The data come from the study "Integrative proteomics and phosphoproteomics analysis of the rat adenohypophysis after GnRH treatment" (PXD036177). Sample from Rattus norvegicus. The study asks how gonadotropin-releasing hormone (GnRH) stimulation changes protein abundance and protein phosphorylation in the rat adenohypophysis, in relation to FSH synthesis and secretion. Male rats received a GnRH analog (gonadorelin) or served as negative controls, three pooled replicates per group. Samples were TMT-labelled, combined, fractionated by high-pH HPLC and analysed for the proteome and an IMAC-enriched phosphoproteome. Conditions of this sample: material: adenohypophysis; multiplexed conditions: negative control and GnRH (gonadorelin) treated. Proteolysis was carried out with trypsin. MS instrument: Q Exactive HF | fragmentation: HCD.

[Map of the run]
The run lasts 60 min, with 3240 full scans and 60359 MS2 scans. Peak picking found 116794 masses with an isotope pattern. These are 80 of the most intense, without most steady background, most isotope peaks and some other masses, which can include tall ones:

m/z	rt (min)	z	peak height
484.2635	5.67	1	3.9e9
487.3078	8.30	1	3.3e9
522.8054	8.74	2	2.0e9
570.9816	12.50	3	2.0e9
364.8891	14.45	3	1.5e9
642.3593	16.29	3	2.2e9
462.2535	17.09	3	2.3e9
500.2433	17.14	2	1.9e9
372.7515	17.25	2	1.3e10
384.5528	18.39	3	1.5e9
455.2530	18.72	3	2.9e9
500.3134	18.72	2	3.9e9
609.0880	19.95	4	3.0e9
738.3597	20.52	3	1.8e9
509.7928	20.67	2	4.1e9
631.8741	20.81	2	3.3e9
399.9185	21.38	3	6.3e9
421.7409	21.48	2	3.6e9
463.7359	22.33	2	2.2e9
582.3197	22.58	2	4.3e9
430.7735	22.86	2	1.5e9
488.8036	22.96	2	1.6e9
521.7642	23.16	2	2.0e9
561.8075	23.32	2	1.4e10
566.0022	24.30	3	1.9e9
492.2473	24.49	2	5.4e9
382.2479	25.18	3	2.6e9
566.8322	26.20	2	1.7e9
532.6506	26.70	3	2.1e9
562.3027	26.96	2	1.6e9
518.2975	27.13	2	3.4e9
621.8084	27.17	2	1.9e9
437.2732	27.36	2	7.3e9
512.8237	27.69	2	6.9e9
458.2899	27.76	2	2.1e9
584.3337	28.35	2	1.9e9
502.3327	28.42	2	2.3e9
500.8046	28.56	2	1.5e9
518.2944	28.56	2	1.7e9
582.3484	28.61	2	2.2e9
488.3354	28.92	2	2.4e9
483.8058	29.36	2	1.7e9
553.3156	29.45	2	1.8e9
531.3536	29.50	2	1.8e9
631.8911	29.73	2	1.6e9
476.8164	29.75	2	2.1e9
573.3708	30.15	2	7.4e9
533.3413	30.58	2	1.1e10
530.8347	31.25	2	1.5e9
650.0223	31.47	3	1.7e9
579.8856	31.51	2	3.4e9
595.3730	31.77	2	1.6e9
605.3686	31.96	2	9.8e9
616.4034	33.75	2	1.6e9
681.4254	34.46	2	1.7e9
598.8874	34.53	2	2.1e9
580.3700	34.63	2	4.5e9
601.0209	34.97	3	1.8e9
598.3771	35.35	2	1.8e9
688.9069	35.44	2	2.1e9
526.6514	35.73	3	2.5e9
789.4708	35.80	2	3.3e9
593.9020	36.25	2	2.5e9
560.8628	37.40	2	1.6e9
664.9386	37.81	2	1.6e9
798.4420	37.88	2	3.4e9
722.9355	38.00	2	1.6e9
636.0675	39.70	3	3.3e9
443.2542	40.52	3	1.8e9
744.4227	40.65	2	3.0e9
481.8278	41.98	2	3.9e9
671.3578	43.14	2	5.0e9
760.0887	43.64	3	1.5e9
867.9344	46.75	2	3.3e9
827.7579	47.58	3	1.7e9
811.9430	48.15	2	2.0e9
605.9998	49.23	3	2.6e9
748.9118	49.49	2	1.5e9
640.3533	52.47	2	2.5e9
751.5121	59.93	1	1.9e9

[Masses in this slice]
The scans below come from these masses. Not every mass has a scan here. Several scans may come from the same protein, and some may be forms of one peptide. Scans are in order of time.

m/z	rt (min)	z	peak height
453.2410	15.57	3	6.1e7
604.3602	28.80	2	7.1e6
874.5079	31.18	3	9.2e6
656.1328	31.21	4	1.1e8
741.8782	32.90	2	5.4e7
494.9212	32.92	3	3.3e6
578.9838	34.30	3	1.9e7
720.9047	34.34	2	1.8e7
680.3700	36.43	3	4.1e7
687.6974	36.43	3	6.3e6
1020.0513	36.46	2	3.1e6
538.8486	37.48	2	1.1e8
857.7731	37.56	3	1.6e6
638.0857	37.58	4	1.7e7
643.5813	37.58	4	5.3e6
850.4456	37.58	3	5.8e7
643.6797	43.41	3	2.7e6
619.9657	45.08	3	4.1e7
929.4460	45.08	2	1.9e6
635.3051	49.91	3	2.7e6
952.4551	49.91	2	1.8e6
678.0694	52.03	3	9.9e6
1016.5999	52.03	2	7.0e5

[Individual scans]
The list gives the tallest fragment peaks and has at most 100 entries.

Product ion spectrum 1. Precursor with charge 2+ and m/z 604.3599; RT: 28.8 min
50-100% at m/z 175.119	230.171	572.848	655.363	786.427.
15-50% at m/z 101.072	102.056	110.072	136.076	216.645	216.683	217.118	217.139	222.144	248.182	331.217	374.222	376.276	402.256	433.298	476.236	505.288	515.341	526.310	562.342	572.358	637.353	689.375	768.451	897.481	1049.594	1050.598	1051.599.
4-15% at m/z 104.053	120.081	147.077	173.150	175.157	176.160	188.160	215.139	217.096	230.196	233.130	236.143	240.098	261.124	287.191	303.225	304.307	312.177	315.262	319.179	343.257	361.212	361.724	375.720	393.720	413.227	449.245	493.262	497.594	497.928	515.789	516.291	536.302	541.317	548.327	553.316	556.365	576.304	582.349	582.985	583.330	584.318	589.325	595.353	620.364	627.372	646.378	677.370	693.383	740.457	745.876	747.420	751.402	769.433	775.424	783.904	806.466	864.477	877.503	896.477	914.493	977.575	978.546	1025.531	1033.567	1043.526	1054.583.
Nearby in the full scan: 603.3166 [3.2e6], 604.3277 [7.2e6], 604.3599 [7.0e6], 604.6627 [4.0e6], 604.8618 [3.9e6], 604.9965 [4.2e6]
First choice: [TMT6plex]-TALMEGK[TMT6plex]
Chance of being right: 85%
From: Nucleolar protein 58 (Nop58, Q9QZ86)
Annotation:
| m/z | ion |
|---|---|
| 102.06 | E immonium |
| 104.05 | M immonium |
| 230.17 | tag ion |
| 303.23 | a1 |
| 331.22 | b1 |
| 376.28 | y1 |
| 402.26 | b2 |
| 433.30 | y2 |
| 515.34 | b3 |
| 562.34 | y3 |
| 595.35 | p-H2O 2+ |
| 646.38 | b4 |
| 693.38 | y4 |
| 775.42 | b5 |
| 806.47 | y5 |
| 877.50 | y6 |

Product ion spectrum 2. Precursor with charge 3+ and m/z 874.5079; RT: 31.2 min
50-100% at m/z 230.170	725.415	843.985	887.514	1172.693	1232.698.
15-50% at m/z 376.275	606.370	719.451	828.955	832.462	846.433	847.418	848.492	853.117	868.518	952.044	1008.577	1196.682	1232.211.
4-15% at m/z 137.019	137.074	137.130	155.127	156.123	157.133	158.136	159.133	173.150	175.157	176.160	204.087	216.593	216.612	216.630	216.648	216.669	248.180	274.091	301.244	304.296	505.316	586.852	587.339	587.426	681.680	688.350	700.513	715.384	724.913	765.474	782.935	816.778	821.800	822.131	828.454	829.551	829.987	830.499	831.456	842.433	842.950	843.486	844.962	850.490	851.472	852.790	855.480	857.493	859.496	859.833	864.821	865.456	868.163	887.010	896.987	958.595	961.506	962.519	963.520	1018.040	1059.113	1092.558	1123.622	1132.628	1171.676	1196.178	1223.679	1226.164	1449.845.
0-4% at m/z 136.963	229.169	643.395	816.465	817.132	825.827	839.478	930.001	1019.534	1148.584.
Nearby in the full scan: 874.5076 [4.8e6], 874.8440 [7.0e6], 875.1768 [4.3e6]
First choice: [TMT6plex]-K[TMT6plex]IEEVDK[TMT6plex]EDEITEK[TMT6plex]
Chance of being right: 99%
From: Nucleolar protein 58 (Nop58, Q9QZ86)
Annotation:
| m/z | ion |
|---|---|
| 230.17 | tag ion |
| 376.28 | y1 |
| 505.32 | y2 |
| 586.85 | b6 2+ |
| 587.43 | b1 |
| 606.37 | y3 |
| 700.51 | b2 |
| 719.45 | y4 |
| 725.42 | y8 2+ |
| 765.47 | b7 2+ |
| 782.94 | y9 2+ |
| 829.55 | b3 |
| 829.99 | b8 2+ |
| 831.46 | y5-NH3 |
| 832.46 | y10 2+ |
| 848.49 | y5 |
| 868.52 | p-H2O 3+ |
| 887.51 | b9 2+ |
| 896.99 | y11 2+ |
| 952.04 | b10 2+ |
| 958.60 | b4 |
| 961.51 | y12 2+ |
| 963.52 | y6 |
| 1008.58 | b11 2+ |
| 1018.04 | y13 2+ |
| 1059.11 | b12 2+ |
| 1092.56 | y7 |
| 1123.62 | b13 2+ |
| 1172.69 | b6 |
| 1449.85 | y8 |

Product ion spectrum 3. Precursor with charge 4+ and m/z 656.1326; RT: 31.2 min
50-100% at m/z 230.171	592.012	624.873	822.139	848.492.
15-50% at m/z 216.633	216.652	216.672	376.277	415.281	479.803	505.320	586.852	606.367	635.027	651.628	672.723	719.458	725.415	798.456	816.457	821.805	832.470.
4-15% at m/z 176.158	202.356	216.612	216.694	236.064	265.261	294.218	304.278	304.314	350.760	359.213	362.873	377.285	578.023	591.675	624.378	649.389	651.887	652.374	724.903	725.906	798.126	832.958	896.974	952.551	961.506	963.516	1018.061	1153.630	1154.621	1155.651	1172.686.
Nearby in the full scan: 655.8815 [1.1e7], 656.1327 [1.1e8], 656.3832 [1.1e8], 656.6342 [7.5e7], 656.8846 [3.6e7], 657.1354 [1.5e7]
The same neutral mass as scan 2, in a different charge state and at about the same time. Shared peaks include scan 2's y3, y4, y5, y6, y8 2+, y10 2+, y11 2+ and y12 2+.
First choice: [TMT6plex]-K[TMT6plex]IEEVDK[TMT6plex]EDEITEK[TMT6plex]
Chance of being right: 99%
From: Nucleolar protein 58 (Nop58, Q9QZ86)
Annotation:
| m/z | ion |
|---|---|
| 230.17 | tag ion |
| 294.22 | b1 2+ |
| 350.76 | b2 2+ |
| 376.28 | y1 |
| 415.28 | b3 2+ |
| 479.80 | b4 2+ |
| 505.32 | y2 |
| 586.85 | b6 2+ |
| 592.01 | b9 3+ |
| 606.37 | y3 |
| 635.03 | b10 3+ |
| 651.63 | p-H2O 4+ |
| 672.72 | b11 3+ |
| 719.46 | y4 |
| 725.42 | y8 2+ |
| 832.47 | y10 2+ |
| 848.49 | y5 |
| 896.97 | y11 2+ |
| 961.51 | y12 2+ |
| 963.52 | y6 |
| 1172.69 | b6 |

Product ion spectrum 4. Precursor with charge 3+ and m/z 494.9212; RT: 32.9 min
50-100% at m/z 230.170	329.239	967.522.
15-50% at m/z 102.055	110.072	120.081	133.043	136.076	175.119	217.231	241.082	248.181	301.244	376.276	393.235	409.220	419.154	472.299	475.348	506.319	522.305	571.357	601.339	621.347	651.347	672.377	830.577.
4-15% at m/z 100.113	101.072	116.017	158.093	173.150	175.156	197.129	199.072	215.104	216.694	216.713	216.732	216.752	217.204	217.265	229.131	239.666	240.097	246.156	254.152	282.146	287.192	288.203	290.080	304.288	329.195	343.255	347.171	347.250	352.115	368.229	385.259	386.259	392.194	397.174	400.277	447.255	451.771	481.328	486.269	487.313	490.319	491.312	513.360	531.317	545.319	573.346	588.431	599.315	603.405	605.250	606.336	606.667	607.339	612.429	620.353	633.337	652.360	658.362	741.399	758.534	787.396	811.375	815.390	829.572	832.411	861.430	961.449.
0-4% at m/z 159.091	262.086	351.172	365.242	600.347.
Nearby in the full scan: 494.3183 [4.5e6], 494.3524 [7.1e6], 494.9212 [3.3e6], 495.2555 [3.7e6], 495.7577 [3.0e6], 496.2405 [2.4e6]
First choice: [TMT6plex]-IEEAC[Carbamidomethyl]EIYAR
Chance of being right: 99%
From: Alpha-soluble NSF attachment protein (Napa, P54921)
Annotation:
| m/z | ion |
|---|---|
| 102.06 | E immonium |
| 133.04 | C(cam) immonium |
| 136.08 | Y immonium |
| 158.09 | y1-NH3 |
| 175.12 | y1 |
| 229.13 | y2-NH3 |
| 230.17 | tag ion |
| 246.16 | y2 |
| 343.26 | b1 |
| 392.19 | y3-NH3 |
| 409.22 | y3 |
| 472.30 | b2 |
| 522.31 | y4 |
| 573.35 | a3 |
| 601.34 | b3 |
| 633.34 | y5-H2O |
| 651.35 | y5 |
| 672.38 | b4 |
| 811.38 | y6 |
| 832.41 | b5 |
| 961.45 | b6 |

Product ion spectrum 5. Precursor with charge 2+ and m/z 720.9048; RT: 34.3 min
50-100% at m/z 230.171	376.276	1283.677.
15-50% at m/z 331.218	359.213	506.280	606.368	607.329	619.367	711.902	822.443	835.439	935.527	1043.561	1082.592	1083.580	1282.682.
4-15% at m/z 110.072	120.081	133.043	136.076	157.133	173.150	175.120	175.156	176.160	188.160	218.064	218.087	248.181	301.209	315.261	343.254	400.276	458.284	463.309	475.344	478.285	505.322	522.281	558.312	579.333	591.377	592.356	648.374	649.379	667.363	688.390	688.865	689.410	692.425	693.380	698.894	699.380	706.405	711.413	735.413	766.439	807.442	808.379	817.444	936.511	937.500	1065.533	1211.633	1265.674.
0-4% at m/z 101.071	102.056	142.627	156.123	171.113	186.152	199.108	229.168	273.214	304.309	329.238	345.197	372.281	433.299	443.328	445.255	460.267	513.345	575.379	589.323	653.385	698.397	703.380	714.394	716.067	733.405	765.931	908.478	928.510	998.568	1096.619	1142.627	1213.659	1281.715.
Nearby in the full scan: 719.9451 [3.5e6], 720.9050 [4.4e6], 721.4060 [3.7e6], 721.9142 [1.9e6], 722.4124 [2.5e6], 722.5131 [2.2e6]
First choice: unknown

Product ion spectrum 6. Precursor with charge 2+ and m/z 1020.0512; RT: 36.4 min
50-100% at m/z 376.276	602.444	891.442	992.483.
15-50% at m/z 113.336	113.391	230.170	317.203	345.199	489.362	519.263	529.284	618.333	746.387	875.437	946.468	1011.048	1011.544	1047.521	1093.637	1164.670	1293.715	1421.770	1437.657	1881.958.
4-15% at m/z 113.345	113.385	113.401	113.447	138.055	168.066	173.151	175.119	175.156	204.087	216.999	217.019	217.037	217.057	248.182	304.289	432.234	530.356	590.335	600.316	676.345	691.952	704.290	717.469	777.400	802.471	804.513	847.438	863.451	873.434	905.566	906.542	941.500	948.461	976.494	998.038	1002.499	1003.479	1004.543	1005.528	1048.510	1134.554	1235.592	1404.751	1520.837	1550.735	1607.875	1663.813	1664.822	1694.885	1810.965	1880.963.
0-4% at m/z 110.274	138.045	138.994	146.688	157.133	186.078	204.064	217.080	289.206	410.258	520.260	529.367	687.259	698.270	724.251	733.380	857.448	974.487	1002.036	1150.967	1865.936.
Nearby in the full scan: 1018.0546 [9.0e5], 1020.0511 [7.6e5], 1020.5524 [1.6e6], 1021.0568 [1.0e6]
First choice: [TMT6plex]-DSSVQEATSTSDILK[TMT6plex]
Chance of being right: 99%
From: Serine and arginine repetitive matrix 1 (Srrm1, F7FND9)
Annotation:
| m/z | ion |
|---|---|
| 230.17 | tag ion |
| 317.20 | a1 |
| 345.20 | b1 |
| 376.28 | y1 |
| 432.23 | b2 |
| 489.36 | y2 |
| 519.26 | b3 |
| 590.34 | a4 |
| 600.32 | b4-H2O |
| 602.44 | y3 |
| 618.33 | b4 |
| 717.47 | y4 |
| 746.39 | b5 |
| 804.51 | y5 |
| 847.44 | a6 |
| 875.44 | b6 |
| 905.57 | y6 |
| 946.47 | b7 |
| 1011.05 | p-H2O 2+ |
| 1011.54 | p-NH3 2+ |
| 1047.52 | b8 |
| 1093.64 | y8 |
| 1134.55 | b9 |
| 1164.67 | y9 |
| 1235.59 | b10 |
| 1293.72 | y10 |
| 1404.75 | y11-NH3 |
| 1421.77 | y11 |
| 1437.66 | b12 |
| 1520.84 | y12 |
| 1550.74 | b13 |
| 1607.88 | y13 |
| 1663.81 | b14 |
| 1664.82 | b14 iso1 |
| 1694.89 | y14 |

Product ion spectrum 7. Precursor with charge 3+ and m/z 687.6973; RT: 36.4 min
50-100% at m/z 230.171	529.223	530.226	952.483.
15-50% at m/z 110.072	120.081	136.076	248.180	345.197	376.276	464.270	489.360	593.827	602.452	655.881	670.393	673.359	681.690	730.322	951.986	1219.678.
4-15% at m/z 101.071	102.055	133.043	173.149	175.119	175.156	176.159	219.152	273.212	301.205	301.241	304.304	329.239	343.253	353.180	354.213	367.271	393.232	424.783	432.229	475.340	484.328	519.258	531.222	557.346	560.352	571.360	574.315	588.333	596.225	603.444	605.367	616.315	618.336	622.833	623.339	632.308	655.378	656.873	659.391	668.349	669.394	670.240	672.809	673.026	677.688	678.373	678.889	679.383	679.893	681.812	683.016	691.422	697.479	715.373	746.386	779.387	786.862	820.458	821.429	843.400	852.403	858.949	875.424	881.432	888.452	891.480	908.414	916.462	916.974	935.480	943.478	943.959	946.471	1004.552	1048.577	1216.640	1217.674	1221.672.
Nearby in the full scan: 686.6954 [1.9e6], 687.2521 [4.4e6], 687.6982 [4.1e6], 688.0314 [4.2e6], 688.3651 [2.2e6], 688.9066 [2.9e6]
Relative to scan 6, this peptide measures about 21.98 Da heavier. The peaks in common include that scan's b3, b4, b5, b6, b7, y1, y2 and y3.
First choice: [TMT6plex]-DSSVQEATSTSDILK[TMT6plex] plus a sodium ion in place of a proton (+21.982 Da), site not determined
Chance of being right: 90%
From: Serine and arginine repetitive matrix 1 (Srrm1, F7FND9)
Annotation:
| m/z | ion |
|---|---|
| 101.07 | Q immonium |
| 102.06 | E immonium |
| 230.17 | tag ion |
| 345.20 | b1 |
| 376.28 | y1 |
| 432.23 | b2 |
| 464.27 | y6 2+ |
| 489.36 | y2 |
| 519.26 | b3 |
| 593.83 | y9 2+ |
| 602.45 | y3 |
| 618.34 | b4 |
| 681.69 | p-H2O 3+ |
| 746.39 | b5 |
| 858.95 | y14 2+ |
| 875.42 | b6 |
| 946.47 | b7 |

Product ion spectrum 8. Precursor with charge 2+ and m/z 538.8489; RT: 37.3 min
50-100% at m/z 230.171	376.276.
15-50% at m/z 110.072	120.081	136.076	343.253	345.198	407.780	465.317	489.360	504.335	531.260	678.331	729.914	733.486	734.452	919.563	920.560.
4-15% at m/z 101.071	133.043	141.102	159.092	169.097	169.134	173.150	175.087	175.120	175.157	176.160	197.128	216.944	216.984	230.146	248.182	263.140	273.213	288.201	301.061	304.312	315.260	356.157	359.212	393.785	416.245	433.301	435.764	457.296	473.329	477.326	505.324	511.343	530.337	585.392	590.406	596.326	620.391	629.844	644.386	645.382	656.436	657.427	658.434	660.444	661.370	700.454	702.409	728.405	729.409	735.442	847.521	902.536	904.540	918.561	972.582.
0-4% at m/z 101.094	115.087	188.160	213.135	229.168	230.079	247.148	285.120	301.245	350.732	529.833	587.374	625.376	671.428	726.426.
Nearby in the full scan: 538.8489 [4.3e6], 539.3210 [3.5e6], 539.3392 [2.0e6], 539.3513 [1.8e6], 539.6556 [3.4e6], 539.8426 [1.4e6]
First choice: no peptide assigned

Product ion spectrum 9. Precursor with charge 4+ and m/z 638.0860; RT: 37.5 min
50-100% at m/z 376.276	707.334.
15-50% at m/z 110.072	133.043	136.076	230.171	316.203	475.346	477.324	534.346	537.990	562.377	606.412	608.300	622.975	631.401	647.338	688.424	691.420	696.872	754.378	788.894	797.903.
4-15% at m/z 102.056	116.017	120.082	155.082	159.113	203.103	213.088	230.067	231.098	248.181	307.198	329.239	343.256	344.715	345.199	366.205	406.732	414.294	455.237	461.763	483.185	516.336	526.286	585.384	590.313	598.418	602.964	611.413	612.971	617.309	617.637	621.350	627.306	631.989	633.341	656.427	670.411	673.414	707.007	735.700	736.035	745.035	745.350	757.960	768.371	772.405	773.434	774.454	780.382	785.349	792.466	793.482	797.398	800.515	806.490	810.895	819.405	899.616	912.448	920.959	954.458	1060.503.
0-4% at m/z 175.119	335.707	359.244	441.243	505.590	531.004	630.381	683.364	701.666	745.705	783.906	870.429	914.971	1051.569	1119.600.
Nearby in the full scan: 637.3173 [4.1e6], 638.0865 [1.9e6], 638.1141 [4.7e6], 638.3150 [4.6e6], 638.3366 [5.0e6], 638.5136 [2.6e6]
First choice: [TMT6plex]-LLEAHEEQNVDSYTESVK[TMT6plex]
Chance of being right: 99%
From: Alpha-soluble NSF attachment protein (Napa, P54921)
Annotation:
| m/z | ion |
|---|---|
| 102.06 | E immonium |
| 110.07 | H immonium |
| 136.08 | Y immonium |
| 230.17 | tag ion |
| 343.26 | b1 |
| 359.24 | y1-NH3 |
| 376.28 | y1 |
| 461.76 | b6 2+ |
| 475.35 | y2 |
| 526.29 | b7 2+ |
| 562.38 | y3 |
| 585.38 | b3 |
| 590.31 | b8 2+ |
| 647.34 | b9 2+ |
| 656.43 | b4 |
| 673.41 | y4-H2O |
| 691.42 | y4 |
| 696.87 | b10 2+ |
| 754.38 | b11 2+ |
| 774.45 | y5-H2O |
| 788.89 | b12-H2O 2+ |
| 792.47 | y5 |
| 793.48 | b5 |
| 797.90 | b12 2+ |
| 870.43 | b13-H2O 2+ |
| 920.96 | b14-H2O 2+ |
| 1051.57 | b7 |

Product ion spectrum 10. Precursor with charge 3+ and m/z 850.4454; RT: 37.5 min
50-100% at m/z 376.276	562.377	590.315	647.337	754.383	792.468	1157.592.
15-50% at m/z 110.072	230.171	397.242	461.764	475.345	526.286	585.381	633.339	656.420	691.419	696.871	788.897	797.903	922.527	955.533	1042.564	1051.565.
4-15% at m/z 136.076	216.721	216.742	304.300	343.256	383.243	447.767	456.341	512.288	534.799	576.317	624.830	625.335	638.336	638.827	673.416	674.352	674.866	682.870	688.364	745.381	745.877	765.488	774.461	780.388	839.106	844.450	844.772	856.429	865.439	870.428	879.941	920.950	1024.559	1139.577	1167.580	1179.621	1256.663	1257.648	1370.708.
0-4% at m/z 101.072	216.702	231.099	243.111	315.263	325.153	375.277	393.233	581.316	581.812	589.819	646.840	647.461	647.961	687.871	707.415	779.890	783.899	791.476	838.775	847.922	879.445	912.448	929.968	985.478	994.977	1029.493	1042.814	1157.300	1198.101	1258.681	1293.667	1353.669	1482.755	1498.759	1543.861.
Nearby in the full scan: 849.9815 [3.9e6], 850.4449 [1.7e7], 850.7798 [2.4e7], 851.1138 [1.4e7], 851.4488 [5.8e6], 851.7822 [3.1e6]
Same neutral mass as scan 9, in a different charge state and at about the same time. Shared peaks include scan 9's b10 2+, b11 2+, b12 2+, y1, y2, y3, y4 and y5.
First choice: [TMT6plex]-LLEAHEEQNVDSYTESVK[TMT6plex]
Chance of being right: 99%
From: Alpha-soluble NSF attachment protein (Napa, P54921)
Annotation:
| m/z | ion |
|---|---|
| 101.07 | Q immonium |
| 110.07 | H immonium |
| 136.08 | Y immonium |
| 230.17 | tag ion |
| 231.10 | internal TE |
| 243.11 | internal QN |
| 315.26 | a1 |
| 343.26 | b1 |
| 376.28 | y1 |
| 397.24 | b5 2+ |
| 456.34 | b2 |
| 461.76 | b6 2+ |
| 475.35 | y2 |
| 526.29 | b7 2+ |
| 562.38 | y3 |
| 581.32 | b8-H2O 2+ |
| 581.81 | b8-H2O 2+ iso1 |
| 585.38 | b3 |
| 590.32 | b8 2+ |
| 638.34 | b9-H2O 2+ |
| 638.83 | b9-NH3 2+ |
| 647.34 | b9 2+ |
| 656.42 | b4 |
| 673.42 | y4-H2O |
| 687.87 | b10-H2O 2+ |
| 688.36 | b10-NH3 2+ |
| 691.42 | y4 |
| 696.87 | b10 2+ |
| 745.38 | b11-H2O 2+ |
| 745.88 | b11-NH3 2+ |
| 754.38 | b11 2+ |
| 774.46 | y5-H2O |
| 788.90 | b12-H2O 2+ |
| 792.47 | y5 |
| 797.90 | b12 2+ |
| 844.45 | p-H2O 3+ |
| 844.77 | p-NH3 3+ |
| 870.43 | b13-H2O 2+ |
| 920.95 | b14-H2O 2+ |
| 922.53 | b6 |
| 955.53 | y6 |
| 985.48 | b15-H2O 2+ |
| 1024.56 | y7-H2O |
| 1042.56 | y7 |
| 1051.57 | b7 |
| 1139.58 | y8-H2O |
| 1157.59 | y8 |
| 1179.62 | b8 |
| 1256.66 | y9 |
| 1293.67 | b9 |
| 1353.67 | y10-NH3 |
| 1370.71 | y10 |
| 1498.76 | y11 |

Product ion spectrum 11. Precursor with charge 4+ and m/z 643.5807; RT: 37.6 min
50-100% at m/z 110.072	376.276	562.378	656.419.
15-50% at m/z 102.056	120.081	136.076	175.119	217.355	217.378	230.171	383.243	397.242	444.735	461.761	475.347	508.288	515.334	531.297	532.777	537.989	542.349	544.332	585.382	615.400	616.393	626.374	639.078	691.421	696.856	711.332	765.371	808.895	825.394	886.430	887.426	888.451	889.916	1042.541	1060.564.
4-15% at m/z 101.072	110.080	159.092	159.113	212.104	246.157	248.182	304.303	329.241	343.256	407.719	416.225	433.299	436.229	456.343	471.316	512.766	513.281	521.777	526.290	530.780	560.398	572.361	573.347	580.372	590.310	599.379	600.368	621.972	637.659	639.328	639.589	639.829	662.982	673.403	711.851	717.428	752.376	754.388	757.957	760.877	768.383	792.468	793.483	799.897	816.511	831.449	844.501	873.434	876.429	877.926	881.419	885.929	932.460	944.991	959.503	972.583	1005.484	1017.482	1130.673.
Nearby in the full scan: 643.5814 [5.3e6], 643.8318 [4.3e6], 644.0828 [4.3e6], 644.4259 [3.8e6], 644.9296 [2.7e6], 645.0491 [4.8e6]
Relative to scan 9, this peptide measures about 21.98 Da heavier. Recurring here: scan 9's b7 2+, b8 2+, b10 2+, y1, y2, y3, y4 and y5. Moved by the same mass, divided by the ion's charge: that scan's b11 2+ to 765.37, b12 2+ to 808.90.
First choice: [TMT6plex]-LLEAHEEQNVDSYTESVK[TMT6plex] + a sodium ion in place of a proton (+21.982 Da) (site open)
Chance of being right: 90%
From: Alpha-soluble NSF attachment protein (Napa, P54921)
Annotation:
| m/z | ion |
|---|---|
| 101.07 | Q immonium |
| 102.06 | E immonium |
| 110.07 | H immonium |
| 136.08 | Y immonium |
| 230.17 | tag ion |
| 343.26 | b1 |
| 376.28 | y1 |
| 397.24 | b5 2+ |
| 456.34 | b2 |
| 461.76 | b6 2+ |
| 475.35 | y2 |
| 513.28 | y7-NH3 2+ |
| 521.78 | y7 2+ |
| 526.29 | b7 2+ |
| 562.38 | y3 |
| 585.38 | b3 |
| 590.31 | b8 2+ |
| 639.08 | p-H2O 4+ |
| 639.33 | p-NH3 4+ |
| 639.83 | y9 2+ |
| 656.42 | b4 |
| 662.98 | y15 3+ |
| 673.40 | y4-H2O |
| 691.42 | y4 |
| 696.86 | b10 2+ |
| 760.88 | y11 2+ |
| 765.37 | b11 2+ |
| 792.47 | y5 |
| 793.48 | b5 |
| 799.90 | b12-H2O 2+ |
| 808.90 | b12 2+ |
| 825.39 | y12 2+ |
| 881.42 | b13-H2O 2+ |
| 889.92 | y13 2+ |
| 1005.48 | b15 2+ |
| 1042.54 | y7 |

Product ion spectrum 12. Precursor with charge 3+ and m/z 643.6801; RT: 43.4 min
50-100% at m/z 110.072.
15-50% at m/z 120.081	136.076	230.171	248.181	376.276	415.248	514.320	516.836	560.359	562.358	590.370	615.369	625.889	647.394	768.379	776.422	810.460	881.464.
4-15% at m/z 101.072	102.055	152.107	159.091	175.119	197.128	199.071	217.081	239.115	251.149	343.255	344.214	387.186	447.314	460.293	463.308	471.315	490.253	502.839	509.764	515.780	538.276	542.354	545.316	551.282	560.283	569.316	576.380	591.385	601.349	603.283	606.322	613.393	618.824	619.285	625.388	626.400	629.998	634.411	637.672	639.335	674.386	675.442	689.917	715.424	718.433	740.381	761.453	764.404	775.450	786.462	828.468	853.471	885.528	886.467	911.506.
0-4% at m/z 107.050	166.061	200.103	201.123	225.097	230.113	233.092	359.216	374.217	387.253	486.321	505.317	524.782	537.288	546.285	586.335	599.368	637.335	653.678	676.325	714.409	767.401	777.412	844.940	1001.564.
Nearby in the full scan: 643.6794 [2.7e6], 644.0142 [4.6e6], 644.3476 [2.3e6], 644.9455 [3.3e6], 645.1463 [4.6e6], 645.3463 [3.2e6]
First choice: [TMT6plex]-FFDEIHTYSPSK[TMT6plex]
Chance of being right: 99%
From: F-box protein 42 (Fbxo42, D4AE47)
Annotation:
| m/z | ion |
|---|---|
| 102.06 | E immonium |
| 110.07 | H immonium |
| 120.08 | F immonium |
| 136.08 | Y immonium |
| 230.17 | tag ion |
| 239.12 | internal HT |
| 251.15 | internal IH |
| 376.28 | y1 |
| 463.31 | y2 |
| 509.76 | b6 2+ |
| 515.78 | y7-H2O 2+ |
| 524.78 | y7 2+ |
| 542.35 | y3-H2O |
| 551.28 | b7-H2O 2+ |
| 560.28 | b7 2+ |
| 560.36 | y3 |
| 637.34 | y9-NH3 2+ |
| 637.67 | p-H2O 3+ |
| 639.34 | b3 |
| 647.39 | y4 |
| 676.33 | b9-H2O 2+ |
| 740.38 | a4 |
| 768.38 | b4 |
| 810.46 | y5 |
| 853.47 | a5 |
| 881.46 | b5 |
| 911.51 | y6 |

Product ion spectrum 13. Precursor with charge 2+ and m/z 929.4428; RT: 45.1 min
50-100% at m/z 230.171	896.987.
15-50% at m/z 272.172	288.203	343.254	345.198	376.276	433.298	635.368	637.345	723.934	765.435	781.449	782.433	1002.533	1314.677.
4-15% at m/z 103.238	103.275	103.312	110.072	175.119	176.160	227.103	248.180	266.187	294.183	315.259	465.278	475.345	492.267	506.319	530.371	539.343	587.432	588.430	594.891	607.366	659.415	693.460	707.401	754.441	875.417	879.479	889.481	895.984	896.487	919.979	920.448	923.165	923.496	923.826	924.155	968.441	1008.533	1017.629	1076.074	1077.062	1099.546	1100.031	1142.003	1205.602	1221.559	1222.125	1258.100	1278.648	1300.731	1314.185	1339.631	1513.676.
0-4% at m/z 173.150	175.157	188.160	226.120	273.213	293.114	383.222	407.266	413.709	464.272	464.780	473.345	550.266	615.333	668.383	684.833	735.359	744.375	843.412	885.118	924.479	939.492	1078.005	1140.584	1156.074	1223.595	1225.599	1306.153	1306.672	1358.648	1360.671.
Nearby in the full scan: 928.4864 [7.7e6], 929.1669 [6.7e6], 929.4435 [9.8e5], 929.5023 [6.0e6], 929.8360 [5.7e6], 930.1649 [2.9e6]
First choice: [TMT6plex]-DPWYEWDHPDLR
Chance of being right: 90%
From: NADH dehydrogenase [ubiquinone] 1 beta subcomplex subunit 8, mitochondrial (Ndufb8, B2RYS8)
Annotation:
| m/z | ion |
|---|---|
| 110.07 | H immonium |
| 175.12 | y1 |
| 230.17 | tag ion |
| 288.20 | y2 |
| 345.20 | b1 |
| 637.35 | y5 |
| 920.45 | b5 |
| 1221.56 | b7 |
| 1513.68 | y11 |
Likely interfering peptide: [TMT6plex]-IYEFPETDDEEENK[TMT6plex]LVK[TMT6plex] [z=3] - y1 376.28, y2 475.35, b2 506.32, y3 588.43, b4 782.43, b5 879.48, b6 1008.53, b9 1339.63

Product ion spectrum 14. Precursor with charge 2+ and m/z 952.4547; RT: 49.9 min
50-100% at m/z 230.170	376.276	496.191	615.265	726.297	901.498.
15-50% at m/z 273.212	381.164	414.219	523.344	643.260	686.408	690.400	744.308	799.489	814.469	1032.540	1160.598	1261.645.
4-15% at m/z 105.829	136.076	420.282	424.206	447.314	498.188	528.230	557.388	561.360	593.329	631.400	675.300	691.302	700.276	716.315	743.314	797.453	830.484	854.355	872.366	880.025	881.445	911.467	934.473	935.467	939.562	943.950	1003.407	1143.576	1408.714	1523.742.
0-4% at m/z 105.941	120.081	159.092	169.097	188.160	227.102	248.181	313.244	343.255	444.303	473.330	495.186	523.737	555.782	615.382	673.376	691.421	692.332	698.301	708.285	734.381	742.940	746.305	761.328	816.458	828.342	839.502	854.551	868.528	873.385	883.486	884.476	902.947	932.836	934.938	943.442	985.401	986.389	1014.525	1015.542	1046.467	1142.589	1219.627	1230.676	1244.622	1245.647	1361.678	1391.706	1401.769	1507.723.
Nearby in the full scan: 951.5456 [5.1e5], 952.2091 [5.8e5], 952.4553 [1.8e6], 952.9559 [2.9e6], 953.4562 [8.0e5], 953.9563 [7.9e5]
First choice: [TMT6plex]-C[Trioxidation]DFTQMSQYFK[TMT6plex]
Chance of being right: 90%
From: DNA topoisomerase 1 (Top1, Q9WUL0)
Annotation:
| m/z | ion |
|---|---|
| 120.08 | F immonium |
| 136.08 | Y immonium |
| 230.17 | tag ion |
| 376.28 | y1 |
| 381.16 | b1 |
| 496.19 | b2 |
| 523.34 | y2 |
| 615.27 | a3 |
| 643.26 | b3 |
| 686.41 | y3 |
| 716.32 | a4 |
| 726.30 | b4-H2O |
| 744.31 | b4 |
| 814.47 | y4 |
| 854.36 | b5-H2O |
| 872.37 | b5 |
| 883.49 | y5-H2O |
| 884.48 | y5-NH3 |
| 901.50 | y5 |
| 943.44 | p-H2O 2+ |
| 985.40 | b6-H2O |
| 986.39 | b6-NH3 |
| 1003.41 | b6 |
| 1014.53 | y6-H2O |
| 1032.54 | y6 |
| 1142.59 | y7-H2O |
| 1143.58 | y7-NH3 |
| 1160.60 | y7 |
| 1244.62 | y8-NH3 |
| 1261.65 | y8 |
| 1408.71 | y9 |
| 1523.74 | y10 |

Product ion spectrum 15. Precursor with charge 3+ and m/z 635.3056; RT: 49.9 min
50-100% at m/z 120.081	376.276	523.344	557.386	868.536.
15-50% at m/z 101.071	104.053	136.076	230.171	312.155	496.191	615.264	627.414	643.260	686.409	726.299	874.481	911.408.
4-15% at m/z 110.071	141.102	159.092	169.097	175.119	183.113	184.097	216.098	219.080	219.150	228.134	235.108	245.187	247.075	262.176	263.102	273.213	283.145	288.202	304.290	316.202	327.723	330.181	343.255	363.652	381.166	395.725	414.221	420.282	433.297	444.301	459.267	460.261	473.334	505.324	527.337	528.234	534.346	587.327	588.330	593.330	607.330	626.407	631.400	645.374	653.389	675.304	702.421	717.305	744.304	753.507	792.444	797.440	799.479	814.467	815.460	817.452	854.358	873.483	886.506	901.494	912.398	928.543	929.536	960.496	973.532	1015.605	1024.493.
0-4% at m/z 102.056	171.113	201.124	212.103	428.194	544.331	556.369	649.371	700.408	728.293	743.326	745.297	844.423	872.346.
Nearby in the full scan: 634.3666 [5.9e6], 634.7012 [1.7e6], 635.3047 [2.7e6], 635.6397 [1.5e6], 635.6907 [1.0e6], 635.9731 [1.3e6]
Same neutral mass as scan 14, in a different charge state and at about the same time. Shared peaks include that scan's b2, b3, b4, y1, y2, y3, y4 and y5.
First choice: [TMT6plex]-C[Trioxidation]DFTQMSQYFK[TMT6plex]
Chance of being right: 90%
From: DNA topoisomerase 1 (Top1, Q9WUL0)
Annotation:
| m/z | ion |
|---|---|
| 101.07 | Q immonium |
| 104.05 | M immonium |
| 120.08 | F immonium |
| 136.08 | Y immonium |
| 230.17 | tag ion |
| 262.18 | y2 2+ |
| 376.28 | y1 |
| 381.17 | b1 |
| 496.19 | b2 |
| 523.34 | y2 |
| 615.26 | a3 |
| 643.26 | b3 |
| 686.41 | y3 |
| 726.30 | b4-H2O |
| 744.30 | b4 |
| 797.44 | y4-NH3 |
| 814.47 | y4 |
| 854.36 | b5-H2O |
| 901.49 | y5 |

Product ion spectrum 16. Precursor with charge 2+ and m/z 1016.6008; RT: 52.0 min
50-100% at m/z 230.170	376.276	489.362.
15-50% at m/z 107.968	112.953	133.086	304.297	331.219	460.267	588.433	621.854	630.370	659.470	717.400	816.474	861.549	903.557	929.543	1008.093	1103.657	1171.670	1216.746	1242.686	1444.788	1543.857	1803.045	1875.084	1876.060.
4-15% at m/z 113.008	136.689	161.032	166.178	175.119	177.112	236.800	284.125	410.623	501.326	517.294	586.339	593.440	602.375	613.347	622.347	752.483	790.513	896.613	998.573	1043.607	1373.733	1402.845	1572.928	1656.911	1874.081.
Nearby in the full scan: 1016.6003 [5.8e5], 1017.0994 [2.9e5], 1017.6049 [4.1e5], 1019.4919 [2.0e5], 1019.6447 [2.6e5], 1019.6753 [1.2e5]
First choice: [TMT6plex]-TEGLSVLNQAMAVIK[TMT6plex]
Chance of being right: 99%
From: Eukaryotic translation initiation factor 2 subunit 1 (Eif2s1, P68101)
Annotation:
| m/z | ion |
|---|---|
| 230.17 | tag ion |
| 331.22 | b1 |
| 376.28 | y1 |
| 460.27 | b2 |
| 489.36 | y2 |
| 517.29 | b3 |
| 588.43 | y3 |
| 602.38 | a4 |
| 630.37 | b4 |
| 659.47 | y4 |
| 717.40 | b5 |
| 790.51 | y5 |
| 816.47 | b6 |
| 861.55 | y6 |
| 929.54 | b7 |
| 1008.09 | p-NH3 2+ |
| 1043.61 | b8 |
| 1103.66 | y8 |
| 1171.67 | b9 |
| 1216.75 | y9 |
| 1242.69 | b10 |
| 1373.73 | b11 |
| 1402.85 | y11 |
| 1444.79 | b12 |
| 1543.86 | b13 |
| 1572.93 | y13 |
| 1656.91 | b14 |

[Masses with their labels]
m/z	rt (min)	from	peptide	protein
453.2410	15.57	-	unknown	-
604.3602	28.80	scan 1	[TMT6plex]-TALMEGK[TMT6plex]	Nop58
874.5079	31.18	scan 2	[TMT6plex]-K[TMT6plex]IEEVDK[TMT6plex]EDEITEK[TMT6plex]	Nop58
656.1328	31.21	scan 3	[TMT6plex]-K[TMT6plex]IEEVDK[TMT6plex]EDEITEK[TMT6plex]	Nop58
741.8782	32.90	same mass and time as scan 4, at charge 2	[TMT6plex]-IEEAC[Carbamidomethyl]EIYAR	Napa
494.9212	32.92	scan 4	[TMT6plex]-IEEAC[Carbamidomethyl]EIYAR	Napa
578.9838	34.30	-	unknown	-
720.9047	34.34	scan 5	unknown	-
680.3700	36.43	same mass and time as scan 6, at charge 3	[TMT6plex]-DSSVQEATSTSDILK[TMT6plex]	Srrm1
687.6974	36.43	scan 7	[TMT6plex]-DSSVQEATSTSDILK[TMT6plex] with a sodium ion in place of a proton (+21.982 Da) (unlocalised)	Srrm1
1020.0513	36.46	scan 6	[TMT6plex]-DSSVQEATSTSDILK[TMT6plex]	Srrm1
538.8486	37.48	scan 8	unknown	-
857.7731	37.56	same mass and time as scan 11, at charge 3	[TMT6plex]-LLEAHEEQNVDSYTESVK[TMT6plex] with a sodium ion in place of a proton (+21.982 Da); the site is not settled	Napa
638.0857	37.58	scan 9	[TMT6plex]-LLEAHEEQNVDSYTESVK[TMT6plex]	Napa
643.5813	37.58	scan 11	[TMT6plex]-LLEAHEEQNVDSYTESVK[TMT6plex] + a sodium ion in place of a proton (+21.982 Da) (site open)	Napa
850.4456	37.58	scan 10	[TMT6plex]-LLEAHEEQNVDSYTESVK[TMT6plex]	Napa
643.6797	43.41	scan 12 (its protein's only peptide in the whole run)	[TMT6plex]-FFDEIHTYSPSK[TMT6plex]	Fbxo42 (rests on one peptide)
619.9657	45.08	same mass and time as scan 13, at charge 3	[TMT6plex]-DPWYEWDHPDLR	Ndufb8
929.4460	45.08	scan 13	[TMT6plex]-DPWYEWDHPDLR	Ndufb8
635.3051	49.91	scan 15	[TMT6plex]-C[Trioxidation]DFTQMSQYFK[TMT6plex]	Top1
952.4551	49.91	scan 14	[TMT6plex]-C[Trioxidation]DFTQMSQYFK[TMT6plex]	Top1
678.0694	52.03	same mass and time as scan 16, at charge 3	[TMT6plex]-TEGLSVLNQAMAVIK[TMT6plex]	Eif2s1
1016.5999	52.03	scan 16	[TMT6plex]-TEGLSVLNQAMAVIK[TMT6plex]	Eif2s1

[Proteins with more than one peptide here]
- Scans 1, 2 and 3: 2 peptides of Nucleolar protein 58 (Nop58, Q9QZ86). These scans cover residues 61-67 and 444-457 of its 534 residues.
- Scans 4, 9, 10 and 11: 2 peptides of Alpha-soluble NSF attachment protein (Napa, P54921). These scans cover residues 38-47 and 247-264 of its 295 residues.